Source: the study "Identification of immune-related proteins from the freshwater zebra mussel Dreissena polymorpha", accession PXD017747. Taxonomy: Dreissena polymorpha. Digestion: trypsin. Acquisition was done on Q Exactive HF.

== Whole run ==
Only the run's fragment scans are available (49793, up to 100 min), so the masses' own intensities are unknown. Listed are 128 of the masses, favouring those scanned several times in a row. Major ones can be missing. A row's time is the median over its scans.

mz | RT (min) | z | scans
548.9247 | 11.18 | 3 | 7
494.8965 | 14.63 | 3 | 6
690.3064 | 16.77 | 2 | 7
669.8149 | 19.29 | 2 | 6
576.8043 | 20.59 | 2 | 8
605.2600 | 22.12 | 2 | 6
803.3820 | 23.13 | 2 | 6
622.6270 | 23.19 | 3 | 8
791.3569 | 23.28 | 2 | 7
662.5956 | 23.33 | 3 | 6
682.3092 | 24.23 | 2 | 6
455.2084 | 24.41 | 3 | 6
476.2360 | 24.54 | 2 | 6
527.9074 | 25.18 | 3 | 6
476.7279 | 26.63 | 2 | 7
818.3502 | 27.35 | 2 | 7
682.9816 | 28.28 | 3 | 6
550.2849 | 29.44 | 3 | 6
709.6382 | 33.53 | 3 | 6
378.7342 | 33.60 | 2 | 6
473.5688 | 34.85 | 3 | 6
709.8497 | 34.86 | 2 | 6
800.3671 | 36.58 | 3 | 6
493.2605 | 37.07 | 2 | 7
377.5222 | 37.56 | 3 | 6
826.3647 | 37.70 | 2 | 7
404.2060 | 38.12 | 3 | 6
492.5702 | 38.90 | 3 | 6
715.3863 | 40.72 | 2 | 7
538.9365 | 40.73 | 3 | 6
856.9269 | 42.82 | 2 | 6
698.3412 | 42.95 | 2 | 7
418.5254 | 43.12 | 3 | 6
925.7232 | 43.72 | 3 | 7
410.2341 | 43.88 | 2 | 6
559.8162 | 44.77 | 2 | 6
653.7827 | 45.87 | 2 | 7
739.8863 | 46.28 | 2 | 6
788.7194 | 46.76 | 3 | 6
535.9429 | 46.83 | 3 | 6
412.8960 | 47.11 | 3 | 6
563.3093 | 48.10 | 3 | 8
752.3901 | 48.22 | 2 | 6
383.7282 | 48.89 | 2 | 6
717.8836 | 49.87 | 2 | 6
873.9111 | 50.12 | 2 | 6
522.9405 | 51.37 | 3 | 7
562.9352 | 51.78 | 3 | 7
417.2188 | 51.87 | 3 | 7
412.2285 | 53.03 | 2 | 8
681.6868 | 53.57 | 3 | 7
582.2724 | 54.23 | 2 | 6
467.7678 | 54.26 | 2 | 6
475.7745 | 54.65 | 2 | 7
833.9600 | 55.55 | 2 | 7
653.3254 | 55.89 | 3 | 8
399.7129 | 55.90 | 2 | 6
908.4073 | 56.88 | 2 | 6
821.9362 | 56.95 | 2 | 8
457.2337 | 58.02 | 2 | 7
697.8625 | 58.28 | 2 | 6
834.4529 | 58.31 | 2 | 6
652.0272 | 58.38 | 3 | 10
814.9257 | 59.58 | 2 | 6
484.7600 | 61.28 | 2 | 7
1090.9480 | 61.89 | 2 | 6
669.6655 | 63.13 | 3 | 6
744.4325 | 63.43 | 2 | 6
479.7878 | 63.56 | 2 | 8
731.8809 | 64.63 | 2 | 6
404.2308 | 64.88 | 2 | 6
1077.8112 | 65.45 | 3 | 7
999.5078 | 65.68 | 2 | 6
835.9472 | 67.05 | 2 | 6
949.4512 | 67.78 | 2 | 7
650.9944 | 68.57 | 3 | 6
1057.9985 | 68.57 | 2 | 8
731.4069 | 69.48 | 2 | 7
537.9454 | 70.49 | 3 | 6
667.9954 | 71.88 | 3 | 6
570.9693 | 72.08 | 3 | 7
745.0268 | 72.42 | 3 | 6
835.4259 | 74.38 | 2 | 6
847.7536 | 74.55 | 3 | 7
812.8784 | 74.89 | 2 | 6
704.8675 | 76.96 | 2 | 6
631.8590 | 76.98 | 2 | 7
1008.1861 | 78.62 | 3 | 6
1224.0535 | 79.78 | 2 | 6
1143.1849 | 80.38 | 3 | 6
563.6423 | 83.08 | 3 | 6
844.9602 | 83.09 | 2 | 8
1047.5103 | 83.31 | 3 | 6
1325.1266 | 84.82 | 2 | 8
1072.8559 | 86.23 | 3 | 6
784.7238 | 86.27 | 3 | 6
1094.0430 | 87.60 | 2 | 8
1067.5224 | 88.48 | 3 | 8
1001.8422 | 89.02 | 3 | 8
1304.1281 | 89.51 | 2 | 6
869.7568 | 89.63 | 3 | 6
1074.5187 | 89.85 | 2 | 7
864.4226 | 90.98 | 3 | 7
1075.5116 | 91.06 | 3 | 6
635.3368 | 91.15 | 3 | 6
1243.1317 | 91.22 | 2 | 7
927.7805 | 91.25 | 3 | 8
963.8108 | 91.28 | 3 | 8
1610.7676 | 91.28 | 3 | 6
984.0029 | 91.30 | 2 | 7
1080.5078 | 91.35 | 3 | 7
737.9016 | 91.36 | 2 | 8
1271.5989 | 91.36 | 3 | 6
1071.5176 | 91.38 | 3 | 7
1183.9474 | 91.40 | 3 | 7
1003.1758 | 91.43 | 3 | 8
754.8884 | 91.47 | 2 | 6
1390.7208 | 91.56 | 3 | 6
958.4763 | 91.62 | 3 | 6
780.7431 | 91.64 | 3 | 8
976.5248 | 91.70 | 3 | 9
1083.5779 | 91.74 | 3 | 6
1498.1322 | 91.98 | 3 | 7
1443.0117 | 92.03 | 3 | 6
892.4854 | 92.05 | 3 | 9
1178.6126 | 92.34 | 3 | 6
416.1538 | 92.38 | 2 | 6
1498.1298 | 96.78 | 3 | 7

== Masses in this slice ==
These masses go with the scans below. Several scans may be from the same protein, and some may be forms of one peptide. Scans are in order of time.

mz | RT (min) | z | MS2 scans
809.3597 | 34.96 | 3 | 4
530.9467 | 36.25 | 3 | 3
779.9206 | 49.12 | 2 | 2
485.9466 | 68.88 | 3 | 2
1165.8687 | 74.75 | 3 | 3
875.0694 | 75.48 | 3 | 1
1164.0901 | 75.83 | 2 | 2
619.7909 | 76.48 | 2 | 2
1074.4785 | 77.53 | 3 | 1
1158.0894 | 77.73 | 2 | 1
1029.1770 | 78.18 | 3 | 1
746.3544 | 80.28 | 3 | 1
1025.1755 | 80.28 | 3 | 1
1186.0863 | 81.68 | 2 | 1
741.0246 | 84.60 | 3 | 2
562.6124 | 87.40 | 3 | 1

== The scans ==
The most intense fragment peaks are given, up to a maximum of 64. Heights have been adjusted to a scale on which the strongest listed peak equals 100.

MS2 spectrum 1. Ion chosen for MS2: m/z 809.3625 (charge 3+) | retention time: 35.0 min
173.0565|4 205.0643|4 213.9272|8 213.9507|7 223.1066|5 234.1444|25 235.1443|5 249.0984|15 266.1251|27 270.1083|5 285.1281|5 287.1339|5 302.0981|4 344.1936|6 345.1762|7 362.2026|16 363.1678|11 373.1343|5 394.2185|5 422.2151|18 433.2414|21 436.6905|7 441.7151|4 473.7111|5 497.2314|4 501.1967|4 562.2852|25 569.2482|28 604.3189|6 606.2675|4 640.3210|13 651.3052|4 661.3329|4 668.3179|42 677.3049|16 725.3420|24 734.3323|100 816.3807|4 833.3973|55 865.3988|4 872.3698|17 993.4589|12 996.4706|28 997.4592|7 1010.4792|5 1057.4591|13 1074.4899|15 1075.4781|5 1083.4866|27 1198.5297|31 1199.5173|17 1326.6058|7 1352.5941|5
Putative peptide: HQGVM(ox)VGMGLKDC(cam)YVGDEAQSK picked at isotope +1
Probability: 0.90
Protein: a variant or close relative of Actin (DPMN_090930, A0A9D4KZI6)
Assignments:
173.0565: GD internal
234.1444: y2
249.0984: b2-NH3
266.1251: b2
285.1281: b5 2+
287.1339: AQS internal
302.0981: GDE internal
344.1936: y3-H2O
345.1762: y3-NH3
362.2026: y3
363.1678: b7 2+
373.1343: GDEA internal
394.2185: a4
422.2151: b4
433.2414: y4
562.2852: y5
569.2482: b5
604.3189: b6-CH4SO
640.3210: a6
668.3179: b6
677.3049: y6
725.3420: b7
734.3323: y7
816.3807: y8-NH3
833.3973: y8
996.4706: y9

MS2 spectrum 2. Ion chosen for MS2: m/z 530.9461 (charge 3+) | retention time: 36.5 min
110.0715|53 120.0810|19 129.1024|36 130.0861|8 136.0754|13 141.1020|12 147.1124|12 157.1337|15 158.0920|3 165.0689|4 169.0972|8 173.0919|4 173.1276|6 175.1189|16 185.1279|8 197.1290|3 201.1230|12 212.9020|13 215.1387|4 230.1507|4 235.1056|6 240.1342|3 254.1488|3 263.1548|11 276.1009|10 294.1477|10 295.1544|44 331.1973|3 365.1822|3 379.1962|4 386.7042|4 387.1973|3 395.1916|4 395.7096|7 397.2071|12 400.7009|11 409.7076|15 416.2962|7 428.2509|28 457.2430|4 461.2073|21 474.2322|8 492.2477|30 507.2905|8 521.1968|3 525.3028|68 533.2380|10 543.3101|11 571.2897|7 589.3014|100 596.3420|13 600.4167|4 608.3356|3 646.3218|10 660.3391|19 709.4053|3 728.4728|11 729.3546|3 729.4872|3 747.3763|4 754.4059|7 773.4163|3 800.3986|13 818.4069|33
Putative peptide: M(ox)QKEITALAPPTM(ox)K
Probability: 0.99
Protein: Actin (DPMN_090930, A0A9D4KZI6)
Assignments:
129.1024: y1-H2O
130.0861: y1-NH3
141.1020: AP-CO internal
147.1124: y1
157.1337: AL-CO internal
169.0972: AP internal
173.0919: TA internal
185.1279: AL internal
197.1290: IT-H2O internal
215.1387: IT internal
230.1507: y2-CH4SO
263.1548: y5-CH4SO 2+
276.1009: b2
294.1477: y2
295.1544: y5 2+
331.1973: y3-CH4SO
365.1822: b6-H2O 2+
395.1916: y3
400.7009: b7-H2O 2+
409.7076: b7 2+
428.2509: y4-CH4SO
457.2430: b8-H2O 2+
474.2322: y4-H2O
492.2477: y4
525.3028: y5-CH4SO
533.2380: b4
571.2897: y5-H2O
589.3014: y5
596.3420: y6-CH4SO
646.3218: b5
660.3391: y6
729.3546: b6-H2O
747.3763: b6
754.4059: b7-CH4SO
773.4163: y7
800.3986: b7-H2O
818.4069: b7

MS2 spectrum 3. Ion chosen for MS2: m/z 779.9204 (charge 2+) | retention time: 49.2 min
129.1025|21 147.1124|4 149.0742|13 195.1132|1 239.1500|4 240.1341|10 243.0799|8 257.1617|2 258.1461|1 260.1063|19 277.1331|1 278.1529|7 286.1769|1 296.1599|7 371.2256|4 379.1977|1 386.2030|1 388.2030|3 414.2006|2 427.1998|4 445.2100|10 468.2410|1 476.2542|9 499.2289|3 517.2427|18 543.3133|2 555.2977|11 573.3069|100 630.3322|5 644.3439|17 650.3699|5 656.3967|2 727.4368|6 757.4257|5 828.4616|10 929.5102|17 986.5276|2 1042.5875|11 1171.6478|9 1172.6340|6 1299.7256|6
Putative peptide: MQKEITALAPPTMK
Probability: 0.99
Protein: Actin (DPMN_090930, A0A9D4KZI6)
Assignments:
129.1025: y1-H2O
147.1124: y1
195.1132: PP internal
240.1341: KE-H2O internal
243.0799: b2-NH3
257.1617: QK internal
258.1461: KE internal
260.1063: b2
278.1529: y2
286.1769: ITA internal
296.1599: PPT internal
371.2256: KEI internal
379.1977: y3
386.2030: QKE internal
388.2030: b3
427.1998: PPTM internal
476.2542: y4
499.2289: b4-H2O
517.2427: b4
555.2977: y5-H2O
573.3069: y5
630.3322: b5
644.3439: y6
650.3699: y12 2+
757.4257: y7
828.4616: y8
929.5102: y9
986.5276: b9
1042.5875: y10
1171.6478: y11
1299.7256: y12

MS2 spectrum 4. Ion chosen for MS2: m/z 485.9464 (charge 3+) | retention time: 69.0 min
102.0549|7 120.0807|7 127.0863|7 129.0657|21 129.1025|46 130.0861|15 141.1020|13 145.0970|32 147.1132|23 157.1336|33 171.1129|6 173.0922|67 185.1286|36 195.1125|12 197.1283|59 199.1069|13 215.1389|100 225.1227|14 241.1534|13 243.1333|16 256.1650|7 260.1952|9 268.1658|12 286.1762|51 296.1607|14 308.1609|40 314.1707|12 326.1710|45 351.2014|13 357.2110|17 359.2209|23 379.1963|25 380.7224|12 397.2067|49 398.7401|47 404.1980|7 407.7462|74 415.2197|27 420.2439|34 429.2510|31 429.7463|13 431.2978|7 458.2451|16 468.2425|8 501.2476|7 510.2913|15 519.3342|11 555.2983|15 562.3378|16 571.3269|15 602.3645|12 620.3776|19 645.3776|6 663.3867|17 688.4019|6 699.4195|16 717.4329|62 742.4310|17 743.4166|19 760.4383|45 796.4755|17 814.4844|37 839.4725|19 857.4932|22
Putative peptide: EITALAPPTMK(carb)IK
Probability: 0.90
Protein: Actin (DPMN_090930, A0A9D4KZI6)
Assignments:
102.0549: a1
129.1025: y1-H2O
130.0861: y1-NH3
147.1132: y1
215.1389: a2
225.1227: b2-H2O
243.1333: b2
256.1650: ALA internal
260.1952: y2
268.1658: ITA-H2O internal
286.1762: ITA internal
296.1607: PPT internal
326.1710: b3-H2O
357.2110: TALA internal
380.7224: y6 2+
397.2067: b4-H2O
404.1980: TMK(carb) internal
415.2197: b4
420.2439: y7-H2O 2+
429.2510: y7 2+
431.2978: y3
501.2476: PTMK(carb) internal
510.2913: b5-H2O
562.3378: y4
645.3776: y5-H2O
663.3867: y5
742.4310: y6-H2O
743.4166: y6-NH3
760.4383: y6
839.4725: y7-H2O
857.4932: y7

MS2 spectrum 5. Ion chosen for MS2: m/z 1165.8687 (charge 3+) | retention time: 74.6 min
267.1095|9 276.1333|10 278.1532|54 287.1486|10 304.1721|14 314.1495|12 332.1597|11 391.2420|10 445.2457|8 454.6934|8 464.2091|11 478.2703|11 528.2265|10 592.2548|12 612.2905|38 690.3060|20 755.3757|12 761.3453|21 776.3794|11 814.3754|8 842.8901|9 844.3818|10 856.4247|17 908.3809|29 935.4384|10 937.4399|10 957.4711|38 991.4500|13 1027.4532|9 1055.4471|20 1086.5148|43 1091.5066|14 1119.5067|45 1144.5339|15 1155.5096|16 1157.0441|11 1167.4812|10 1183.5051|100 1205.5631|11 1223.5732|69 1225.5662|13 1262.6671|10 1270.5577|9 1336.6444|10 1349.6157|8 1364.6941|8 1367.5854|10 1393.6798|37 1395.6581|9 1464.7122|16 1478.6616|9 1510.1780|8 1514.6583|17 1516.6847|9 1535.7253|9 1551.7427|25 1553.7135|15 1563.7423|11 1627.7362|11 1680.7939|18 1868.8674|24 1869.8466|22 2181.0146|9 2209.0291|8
Putative peptide: FRC(cam)PEAM(ox)FQPSFLGMESAGIHETTYNSIMK
Probability: 0.75
Also possible: other (0.25)
Protein: Actin (DPMN_090930, A0A9D4KZI6), if the peptide is right
Assignments:
267.1095: HE internal
276.1333: FQ internal
278.1532: y2
287.1486: b2-NH3
314.1495: PSF-H2O internal
332.1597: PSF internal
391.2420: y3
445.2457: PSFL internal
454.6934: b7 2+
464.2091: b3
478.2703: y4
528.2265: b8 2+
592.2548: b9 2+
612.2905: y10 2+
690.3060: b5
755.3757: y6
761.3453: b6
776.3794: y14 2+
814.3754: b13 2+
842.8901: b14 2+
844.3818: b7-CH4SO
856.4247: y7
908.3809: b7
957.4711: y8
991.4500: b8-CH4SO
1027.4532: a8
1055.4471: b8
1086.5148: y9
1119.5067: b9-CH4SO
1144.5339: parent-CH4SO 3+
1155.5096: a9
1157.0441: y21 2+
1183.5051: b9
1223.5732: y10
1336.6444: y11
1367.5854: b11
1393.6798: y12
1464.7122: y13
1514.6583: b12
1516.6847: y27 2+
1551.7427: y14
1563.7423: b13-CH4SO
1627.7362: b13
1680.7939: y15
1868.8674: y17
2209.0291: b20-CH4SO

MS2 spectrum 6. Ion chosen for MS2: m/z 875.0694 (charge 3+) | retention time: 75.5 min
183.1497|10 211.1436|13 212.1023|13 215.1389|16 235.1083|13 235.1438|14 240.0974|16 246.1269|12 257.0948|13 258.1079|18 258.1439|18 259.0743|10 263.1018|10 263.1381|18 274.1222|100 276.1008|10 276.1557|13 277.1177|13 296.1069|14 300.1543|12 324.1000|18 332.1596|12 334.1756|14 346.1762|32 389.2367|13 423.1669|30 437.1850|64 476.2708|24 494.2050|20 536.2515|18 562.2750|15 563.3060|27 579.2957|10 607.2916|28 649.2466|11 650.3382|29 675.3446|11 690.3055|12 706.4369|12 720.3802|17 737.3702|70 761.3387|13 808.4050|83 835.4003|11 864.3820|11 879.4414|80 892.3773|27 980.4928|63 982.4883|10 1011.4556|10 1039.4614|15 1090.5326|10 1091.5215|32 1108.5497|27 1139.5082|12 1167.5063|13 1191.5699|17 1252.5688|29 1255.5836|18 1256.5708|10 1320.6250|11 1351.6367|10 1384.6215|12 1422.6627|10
Putative peptide: LC(cam)YVALDFEQEM(ox)QTAASSSSLEK
Probability: 0.99
Protein: a variant or close relative of Actin (DPMN_090930, A0A9D4KZI6)
Assignments:
235.1083: DF-CO internal
235.1438: YV-CO internal
240.0974: EQ-H2O internal
246.1269: a2
258.1079: EQ internal
258.1439: y2-H2O
263.1018: DF internal
263.1381: YV internal
274.1222: b2
276.1008: M(ox)Q internal
276.1557: y2
277.1177: FE internal
296.1069: C(cam)Y-CO internal
300.1543: ALD internal
324.1000: C(cam)Y internal
334.1756: YVA internal
389.2367: y3
423.1669: C(cam)YV internal
437.1850: b3
476.2708: y4
494.2050: C(cam)YVA internal
536.2515: b4
563.3060: y5
579.2957: a5
607.2916: b5
650.3382: y6
720.3802: b6
737.3702: y7
808.4050: y8
835.4003: b7
879.4414: y9
980.4928: y10
1090.5326: y11-H2O
1091.5215: y11-NH3
1108.5497: y11
1255.5836: y12
1320.6250: y13-CH4SO
1384.6215: y13

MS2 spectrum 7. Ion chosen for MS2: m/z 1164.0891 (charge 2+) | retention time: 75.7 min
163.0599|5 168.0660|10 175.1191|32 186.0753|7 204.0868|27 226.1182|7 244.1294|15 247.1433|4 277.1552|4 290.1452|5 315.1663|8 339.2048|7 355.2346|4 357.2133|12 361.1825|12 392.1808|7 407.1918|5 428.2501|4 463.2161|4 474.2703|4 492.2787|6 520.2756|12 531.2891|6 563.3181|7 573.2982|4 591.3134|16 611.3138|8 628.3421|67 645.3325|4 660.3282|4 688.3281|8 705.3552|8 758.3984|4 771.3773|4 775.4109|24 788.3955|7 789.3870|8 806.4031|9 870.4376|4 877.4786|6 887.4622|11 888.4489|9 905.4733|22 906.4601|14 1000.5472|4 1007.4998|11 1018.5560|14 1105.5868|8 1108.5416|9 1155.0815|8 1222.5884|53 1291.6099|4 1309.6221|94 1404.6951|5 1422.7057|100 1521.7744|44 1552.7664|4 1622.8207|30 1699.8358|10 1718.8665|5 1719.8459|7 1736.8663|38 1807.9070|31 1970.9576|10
Putative peptide: KDLYANTVLSGGTTMFPGIADR
Probability: 0.99
Protein: a variant or close relative of Actin (DPMN_090930, A0A9D4KZI6)
Assignments:
175.1191: y1
226.1182: b2-H2O
244.1294: b2
277.1552: LY internal
290.1452: y2
315.1663: NTV internal
339.2048: b3-H2O
357.2133: b3
361.1825: y3
392.1808: DLY internal
428.2501: NTVL internal
463.2161: DLYA internal
474.2703: y4
492.2787: a4
520.2756: b4
531.2891: y5
563.3181: a5
573.2982: b5-H2O
591.3134: b5
611.3138: y6-NH3
628.3421: y6
688.3281: b6-NH3
705.3552: b6
775.4109: y7
788.3955: b7-H2O
806.4031: b7
877.4786: a8
887.4622: b8-H2O
888.4489: b8-NH3
905.4733: b8
1000.5472: b9-H2O
1007.4998: y9
1018.5560: b9
1105.5868: b10
1108.5416: y10
1155.0815: parent-H2O 2+
1222.5884: y12
1291.6099: y13-H2O
1309.6221: y13
1404.6951: b14-NH3
1422.7057: y14
1521.7744: y15
1552.7664: b15
1622.8207: y16
1699.8358: b16
1718.8665: y17-H2O
1719.8459: y17-NH3
1736.8663: y17
1807.9070: y18
1970.9576: y19

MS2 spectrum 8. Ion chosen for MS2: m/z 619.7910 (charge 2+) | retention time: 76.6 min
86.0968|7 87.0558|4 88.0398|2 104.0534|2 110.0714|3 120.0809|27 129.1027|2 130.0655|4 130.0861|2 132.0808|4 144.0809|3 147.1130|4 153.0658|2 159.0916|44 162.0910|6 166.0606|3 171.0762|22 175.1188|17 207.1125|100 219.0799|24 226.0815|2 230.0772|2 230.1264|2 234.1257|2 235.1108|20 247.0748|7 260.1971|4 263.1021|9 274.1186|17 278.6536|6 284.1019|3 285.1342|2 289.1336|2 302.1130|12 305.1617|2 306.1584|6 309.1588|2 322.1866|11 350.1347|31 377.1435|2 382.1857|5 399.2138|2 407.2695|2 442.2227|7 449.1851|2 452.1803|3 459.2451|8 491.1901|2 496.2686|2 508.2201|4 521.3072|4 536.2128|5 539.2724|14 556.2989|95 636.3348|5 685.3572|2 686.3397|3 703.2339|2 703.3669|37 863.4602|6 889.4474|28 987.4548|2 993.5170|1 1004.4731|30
Putative peptide: SFDWFPHFR
Probability: 0.99
Protein: Apple domain-containing protein (DPMN_079642, A0A9D4BQ93)
Assignments:
88.0398: D immonium
110.0714: H immonium
120.0809: F immonium
159.0916: W immonium
175.1188: y1
207.1125: a2
235.1108: b2
263.1021: FD internal
274.1186: DW-CO internal
278.6536: y4 2+
285.1342: HF internal
302.1130: DW internal
305.1617: y2-NH3
322.1866: y2
350.1347: b3
382.1857: FPH internal
442.2227: y3-NH3
449.1851: FDW internal
459.2451: y3
508.2201: a4
536.2128: b4
539.2724: y4-NH3
556.2989: y4
686.3397: y5-NH3
703.3669: y5
889.4474: y6
987.4548: y7-NH3
1004.4731: y7

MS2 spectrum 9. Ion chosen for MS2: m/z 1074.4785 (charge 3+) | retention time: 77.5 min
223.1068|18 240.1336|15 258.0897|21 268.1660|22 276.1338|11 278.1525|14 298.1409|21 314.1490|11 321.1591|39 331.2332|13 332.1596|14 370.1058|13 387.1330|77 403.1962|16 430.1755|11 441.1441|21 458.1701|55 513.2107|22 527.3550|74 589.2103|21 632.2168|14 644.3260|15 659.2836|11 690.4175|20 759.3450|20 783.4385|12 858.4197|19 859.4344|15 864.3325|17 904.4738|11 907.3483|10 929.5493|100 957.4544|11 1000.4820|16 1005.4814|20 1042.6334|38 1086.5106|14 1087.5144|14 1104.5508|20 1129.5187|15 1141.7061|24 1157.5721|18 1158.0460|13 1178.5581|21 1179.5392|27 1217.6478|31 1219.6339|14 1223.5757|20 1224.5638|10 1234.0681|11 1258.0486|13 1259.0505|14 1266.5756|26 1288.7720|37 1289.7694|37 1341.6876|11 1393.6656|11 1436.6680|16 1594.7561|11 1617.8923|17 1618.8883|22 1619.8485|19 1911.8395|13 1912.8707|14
Putative peptide: C(cam)PEAMFQPSFLGMESAGIHETTYHSIMK + a sodium ion in place of a proton (+21.982 Da) (site open)
Probability: 0.40
Also possible: other (0.60)
Protein: a variant or close relative of Actin (DPMN_090930, A0A9D4KZI6), if the peptide is right
Assignments:
258.0897: b2
278.1525: y2
387.1330: b3
430.1755: a4
458.1701: b4
589.2103: b5
864.3325: b7
1179.5392: y21 2+

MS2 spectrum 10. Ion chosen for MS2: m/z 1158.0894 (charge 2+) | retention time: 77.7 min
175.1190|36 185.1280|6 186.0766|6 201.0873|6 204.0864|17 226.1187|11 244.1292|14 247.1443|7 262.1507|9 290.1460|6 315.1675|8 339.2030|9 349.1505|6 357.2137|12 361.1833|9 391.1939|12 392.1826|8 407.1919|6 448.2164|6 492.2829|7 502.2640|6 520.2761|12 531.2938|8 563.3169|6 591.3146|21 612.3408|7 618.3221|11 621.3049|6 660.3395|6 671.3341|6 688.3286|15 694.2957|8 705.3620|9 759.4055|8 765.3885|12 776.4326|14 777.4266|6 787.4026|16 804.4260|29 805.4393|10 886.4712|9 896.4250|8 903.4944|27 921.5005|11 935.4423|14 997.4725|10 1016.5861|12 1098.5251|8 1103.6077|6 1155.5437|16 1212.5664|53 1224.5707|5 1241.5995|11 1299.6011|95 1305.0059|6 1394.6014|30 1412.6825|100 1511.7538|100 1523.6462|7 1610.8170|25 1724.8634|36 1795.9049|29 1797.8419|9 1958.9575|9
Putative peptide: KDLYANVVLSGGTTMFSGIADR
Probability: 0.99
Protein: a variant or close relative of Actin (DPMN_090930, A0A9D4KZI6)
Assignments:
175.1190: y1
185.1280: IA internal
226.1187: b2-H2O
244.1292: b2
290.1460: y2
315.1675: LSGG internal
339.2030: b3-H2O
349.1505: YAN internal
357.2137: b3
361.1833: y3
392.1826: DLY internal
448.2164: YANV internal
492.2829: a4
502.2640: b4-H2O
520.2761: b4
531.2938: y5
563.3169: a5
591.3146: b5
618.3221: y6
688.3286: b6-NH3
705.3620: b6
765.3885: y7
776.4326: a7
787.4026: b7-NH3
804.4260: b7
886.4712: b8-NH3
896.4250: y8
903.4944: b8
997.4725: y9
1016.5861: b9
1098.5251: y10
1103.6077: b10
1155.5437: y11
1212.5664: y12
1299.6011: y13
1412.6825: y14
1511.7538: y15
1610.8170: y16
1724.8634: y17
1795.9049: y18
1958.9575: y19

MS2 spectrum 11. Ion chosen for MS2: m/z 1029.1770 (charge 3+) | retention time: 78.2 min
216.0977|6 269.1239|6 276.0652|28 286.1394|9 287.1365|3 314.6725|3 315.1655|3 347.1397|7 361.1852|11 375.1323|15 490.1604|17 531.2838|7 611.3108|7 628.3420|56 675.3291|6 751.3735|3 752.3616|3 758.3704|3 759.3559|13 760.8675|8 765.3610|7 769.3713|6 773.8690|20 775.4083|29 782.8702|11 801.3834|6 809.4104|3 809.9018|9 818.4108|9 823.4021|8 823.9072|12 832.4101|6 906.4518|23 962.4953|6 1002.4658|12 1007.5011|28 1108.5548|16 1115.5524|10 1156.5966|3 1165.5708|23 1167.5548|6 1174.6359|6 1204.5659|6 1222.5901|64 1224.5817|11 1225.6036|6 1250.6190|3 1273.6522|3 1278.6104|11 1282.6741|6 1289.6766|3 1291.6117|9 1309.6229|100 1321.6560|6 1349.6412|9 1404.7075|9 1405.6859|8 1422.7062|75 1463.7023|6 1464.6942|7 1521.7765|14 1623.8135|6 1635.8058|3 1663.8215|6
Relative to scan 7, the neutral mass is about 758.35 Da heavier. The peaks in common include scan 7's y6, y7, y9, y10, y12, y13, y14 and y15. Moved by the same mass: scan 7's b2 to 1002.4658 (b8 here), b3 to 1115.5524 (b9 here), b4 to 1278.6104 (b10 here), b5 to 1349.6412 (b11 here), b6 to 1463.7023 (b12 here).
Putative peptide: C(cam)DVDIRKDLYANTVLSGGTTMFPGIADR
Probability: 0.99
Protein: a variant or close relative of Actin (DPMN_090930, A0A9D4KZI6)
Assignments:
216.0977: NT internal
269.1239: ANT-H2O internal
276.0652: b2
287.1365: ANT internal
314.6725: y6 2+
315.1655: NTV internal
347.1397: a3
361.1852: y3
375.1323: b3
490.1604: b4
531.2838: y5
611.3108: y6-NH3
628.3420: y6
675.3291: b11 2+
759.3559: b6
773.8690: b13-H2O 2+
775.4083: y7
782.8702: b13 2+
823.4021: b14-H2O 2+
823.9072: b14-NH3 2+
832.4101: b14 2+
906.4518: y8
1002.4658: b8
1007.5011: y9
1108.5548: y10
1115.5524: b9
1165.5708: y11
1204.5659: y12-H2O
1222.5901: y12
1250.6190: a10
1278.6104: b10
1289.6766: y24-H2O 2+
1291.6117: y13-H2O
1309.6229: y13
1321.6560: a11
1349.6412: b11
1404.7075: y14-H2O
1405.6859: y14-NH3
1422.7062: y14
1463.7023: b12
1464.6942: b12 iso1
1521.7765: y15
1663.8215: b14

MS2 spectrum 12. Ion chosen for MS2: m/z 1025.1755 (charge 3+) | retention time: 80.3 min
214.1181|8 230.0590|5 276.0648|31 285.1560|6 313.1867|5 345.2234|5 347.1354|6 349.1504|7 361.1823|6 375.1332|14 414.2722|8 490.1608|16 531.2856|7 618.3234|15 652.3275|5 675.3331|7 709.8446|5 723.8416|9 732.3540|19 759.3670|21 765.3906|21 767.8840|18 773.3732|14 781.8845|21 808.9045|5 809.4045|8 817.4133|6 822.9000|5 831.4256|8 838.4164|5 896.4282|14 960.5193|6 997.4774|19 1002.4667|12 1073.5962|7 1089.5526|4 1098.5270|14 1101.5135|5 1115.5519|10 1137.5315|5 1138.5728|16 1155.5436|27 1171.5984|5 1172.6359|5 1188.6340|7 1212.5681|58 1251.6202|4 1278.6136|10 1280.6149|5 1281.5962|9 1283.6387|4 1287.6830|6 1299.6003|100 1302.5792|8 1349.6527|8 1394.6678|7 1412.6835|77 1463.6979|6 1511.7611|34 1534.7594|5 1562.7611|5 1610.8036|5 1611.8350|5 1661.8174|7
Relative to scan 10, this peptide measures about 758.34 Da heavier. The peaks in common include scan 10's y9, y10, y11, y12, y13, y14, y15 and y16. Shifted by that mass: that scan's b2 to 1002.4667 (b8 here), b3 to 1115.5519 (b9 here), b4 to 1278.6136 (b10 here), b5 to 1349.6527 (b11 here), b6 to 1463.6979 (b12 here).
Putative peptide: C(cam)DVDIRKDLYANVVLSGGTTMFSGIADR
Probability: 0.99
Protein: a variant or close relative of Actin (DPMN_090930, A0A9D4KZI6)
Assignments:
214.1181: NV internal
276.0648: b2
285.1560: ANV internal
313.1867: NVV internal
347.1354: a3
349.1504: YAN internal
361.1823: y3
375.1332: b3
490.1608: b4
531.2856: y5
618.3234: y6
675.3331: b11 2+
723.8416: b12-NH3 2+
732.3540: b12 2+
765.3906: y7
773.3732: b13-NH3 2+
781.8845: b13 2+
822.9000: b14-NH3 2+
831.4256: b14 2+
896.4282: y8
997.4774: y9
1002.4667: b8
1089.5526: b20 2+
1098.5270: y10
1115.5519: b9
1137.5315: y11-H2O
1155.5436: y11
1212.5681: y12
1278.6136: b10
1281.5962: y13-H2O
1299.6003: y13
1349.6527: b11
1394.6678: y14-H2O
1412.6835: y14
1463.6979: b12
1511.7611: y15
1534.7594: a13
1562.7611: b13
1610.8036: y16
1661.8174: b14

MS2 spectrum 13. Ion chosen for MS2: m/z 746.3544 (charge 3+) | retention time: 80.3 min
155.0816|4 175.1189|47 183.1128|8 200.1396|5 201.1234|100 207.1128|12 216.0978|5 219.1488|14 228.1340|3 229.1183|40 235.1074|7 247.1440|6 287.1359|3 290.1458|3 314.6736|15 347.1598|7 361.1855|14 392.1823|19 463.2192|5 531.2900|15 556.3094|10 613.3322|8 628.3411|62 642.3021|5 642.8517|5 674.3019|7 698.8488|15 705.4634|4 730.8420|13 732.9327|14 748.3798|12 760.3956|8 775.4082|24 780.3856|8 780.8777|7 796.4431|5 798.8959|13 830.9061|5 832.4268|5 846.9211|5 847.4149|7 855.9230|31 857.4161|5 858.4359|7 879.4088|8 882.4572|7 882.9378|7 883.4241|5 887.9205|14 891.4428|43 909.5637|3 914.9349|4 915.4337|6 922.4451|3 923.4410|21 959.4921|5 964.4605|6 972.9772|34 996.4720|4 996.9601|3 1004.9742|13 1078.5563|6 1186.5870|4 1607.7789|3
Putative peptide: no confident match

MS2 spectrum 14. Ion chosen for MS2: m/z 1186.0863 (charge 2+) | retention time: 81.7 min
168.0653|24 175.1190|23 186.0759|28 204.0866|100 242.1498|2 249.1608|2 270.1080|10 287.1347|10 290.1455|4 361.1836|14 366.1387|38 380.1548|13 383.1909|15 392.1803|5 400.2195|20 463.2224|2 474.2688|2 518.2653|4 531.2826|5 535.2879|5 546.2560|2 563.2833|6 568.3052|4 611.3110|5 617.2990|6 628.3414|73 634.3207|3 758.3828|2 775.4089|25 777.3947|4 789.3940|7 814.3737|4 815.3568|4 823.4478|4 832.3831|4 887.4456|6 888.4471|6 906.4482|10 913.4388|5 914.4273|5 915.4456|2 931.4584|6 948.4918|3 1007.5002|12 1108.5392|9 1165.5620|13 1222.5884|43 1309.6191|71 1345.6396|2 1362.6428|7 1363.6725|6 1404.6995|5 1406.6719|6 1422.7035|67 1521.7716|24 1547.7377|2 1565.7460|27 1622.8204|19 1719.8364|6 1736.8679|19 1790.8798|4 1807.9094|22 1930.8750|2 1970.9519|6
Putative peptide: KDLWSNVVMSGGSTMFPGIADR picked at isotope +3
Probability: 0.80
Also possible: KDLWSN(deam)VVMSGGSTMFPGIADR picked at isotope +2 (0.10)
Protein: a variant or close relative of Actin (DPMN_090930, A0A9D4KZI6)
Assignments for the first candidate:
175.1190: y1
242.1498: GIA internal
290.1455: y2
361.1836: y3
400.2195: SNVV internal
474.2688: y4
531.2826: y5
611.3110: y6-NH3
628.3414: y6
758.3828: y7-NH3
775.4089: y7
888.4471: y8-H2O
906.4482: y8
913.4388: y18 2+
1007.5002: y9

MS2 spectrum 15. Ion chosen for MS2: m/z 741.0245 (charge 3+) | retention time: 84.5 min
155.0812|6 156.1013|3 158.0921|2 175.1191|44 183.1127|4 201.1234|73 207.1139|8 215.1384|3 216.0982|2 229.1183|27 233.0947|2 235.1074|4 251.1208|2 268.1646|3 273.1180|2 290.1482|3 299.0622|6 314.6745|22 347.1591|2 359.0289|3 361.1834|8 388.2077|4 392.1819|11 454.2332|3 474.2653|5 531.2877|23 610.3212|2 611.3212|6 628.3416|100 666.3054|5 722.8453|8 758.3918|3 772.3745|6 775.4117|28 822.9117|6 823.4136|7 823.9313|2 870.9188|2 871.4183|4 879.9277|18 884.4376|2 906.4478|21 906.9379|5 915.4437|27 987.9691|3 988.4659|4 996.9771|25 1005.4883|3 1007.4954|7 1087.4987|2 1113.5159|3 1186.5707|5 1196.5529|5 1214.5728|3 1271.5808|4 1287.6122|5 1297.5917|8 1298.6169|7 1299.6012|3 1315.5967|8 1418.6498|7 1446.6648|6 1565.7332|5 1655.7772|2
Putative peptide: unassigned

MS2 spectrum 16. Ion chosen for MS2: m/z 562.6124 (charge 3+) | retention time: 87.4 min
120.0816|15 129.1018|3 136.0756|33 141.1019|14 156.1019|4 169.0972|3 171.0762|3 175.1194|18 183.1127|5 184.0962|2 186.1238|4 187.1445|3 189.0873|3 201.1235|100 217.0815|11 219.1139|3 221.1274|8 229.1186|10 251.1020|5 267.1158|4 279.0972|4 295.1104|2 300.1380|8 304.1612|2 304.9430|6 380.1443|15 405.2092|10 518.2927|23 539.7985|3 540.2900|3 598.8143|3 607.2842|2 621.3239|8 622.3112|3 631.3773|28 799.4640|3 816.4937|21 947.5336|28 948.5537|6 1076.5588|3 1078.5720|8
Putative peptide: DLTDYMMK(cam)ILTER
Probability: 0.75
Also possible: other (0.25)
Protein: Actin (DPMN_090930, A0A9D4KZI6), if the peptide is right
Assignments:
136.0756: Y immonium
175.1194: y1
189.0873: TD-CO internal
201.1235: a2
217.0815: TD internal
229.1186: b2
251.1020: DY-CO internal
267.1158: YM-CO internal
279.0972: DY internal
295.1104: YM internal
304.1612: y2
380.1443: TDY internal
405.2092: y3
518.2927: y4
621.3239: y9 2+
631.3773: y5
799.4640: y6-NH3
816.4937: y6
947.5336: y7
1078.5720: y8

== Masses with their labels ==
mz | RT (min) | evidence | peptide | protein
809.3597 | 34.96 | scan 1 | HQGVM(ox)VGMGLKDC(cam)YVGDEAQSK picked at isotope +1 | a variant or close relative of Actin (A0A9D4KZI6)
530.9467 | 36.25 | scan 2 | M(ox)QKEITALAPPTM(ox)K | Actin (A0A9D4KZI6)
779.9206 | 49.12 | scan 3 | MQKEITALAPPTMK | Actin (A0A9D4KZI6)
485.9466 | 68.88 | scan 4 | EITALAPPTMK(carb)IK | Actin (A0A9D4KZI6)
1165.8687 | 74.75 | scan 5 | FRC(cam)PEAM(ox)FQPSFLGMESAGIHETTYNSIMK (uncertain) | Actin (A0A9D4KZI6), if the peptide is right
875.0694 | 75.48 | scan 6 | LC(cam)YVALDFEQEM(ox)QTAASSSSLEK | a variant or close relative of Actin (A0A9D4KZI6)
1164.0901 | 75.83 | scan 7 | KDLYANTVLSGGTTMFPGIADR | a variant or close relative of Actin (A0A9D4KZI6)
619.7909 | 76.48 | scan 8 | SFDWFPHFR | Apple domain-containing protein (A0A9D4BQ93)
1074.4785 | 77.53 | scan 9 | C(cam)PEAMFQPSFLGMESAGIHETTYHSIMK plus a sodium ion in place of a proton (+21.982 Da), site not determined (only a guess) | a variant or close relative of Actin (A0A9D4KZI6), if the peptide is right
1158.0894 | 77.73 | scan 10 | KDLYANVVLSGGTTMFSGIADR | a variant or close relative of Actin (A0A9D4KZI6)
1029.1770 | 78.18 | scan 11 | C(cam)DVDIRKDLYANTVLSGGTTMFPGIADR | a variant or close relative of Actin (A0A9D4KZI6)
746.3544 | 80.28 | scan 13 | unassigned | -
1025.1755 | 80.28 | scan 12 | C(cam)DVDIRKDLYANVVLSGGTTMFSGIADR | a variant or close relative of Actin (A0A9D4KZI6)
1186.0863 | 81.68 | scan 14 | KDLWSNVVMSGGSTMFPGIADR picked at isotope +3 (uncertain) | a variant or close relative of Actin (A0A9D4KZI6)
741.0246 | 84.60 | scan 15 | unassigned | -
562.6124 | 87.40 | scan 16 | DLTDYMMK(cam)ILTER (uncertain) | Actin (A0A9D4KZI6), if the peptide is right

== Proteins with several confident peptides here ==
- Scans 1, 2, 3, 4, 6, 7, 10, 11, 12 and 14: 9 peptides of Actin (DPMN_090930, A0A9D4KZI6) or of its close relatives. Scans 5, 9 and 16 may belong here too.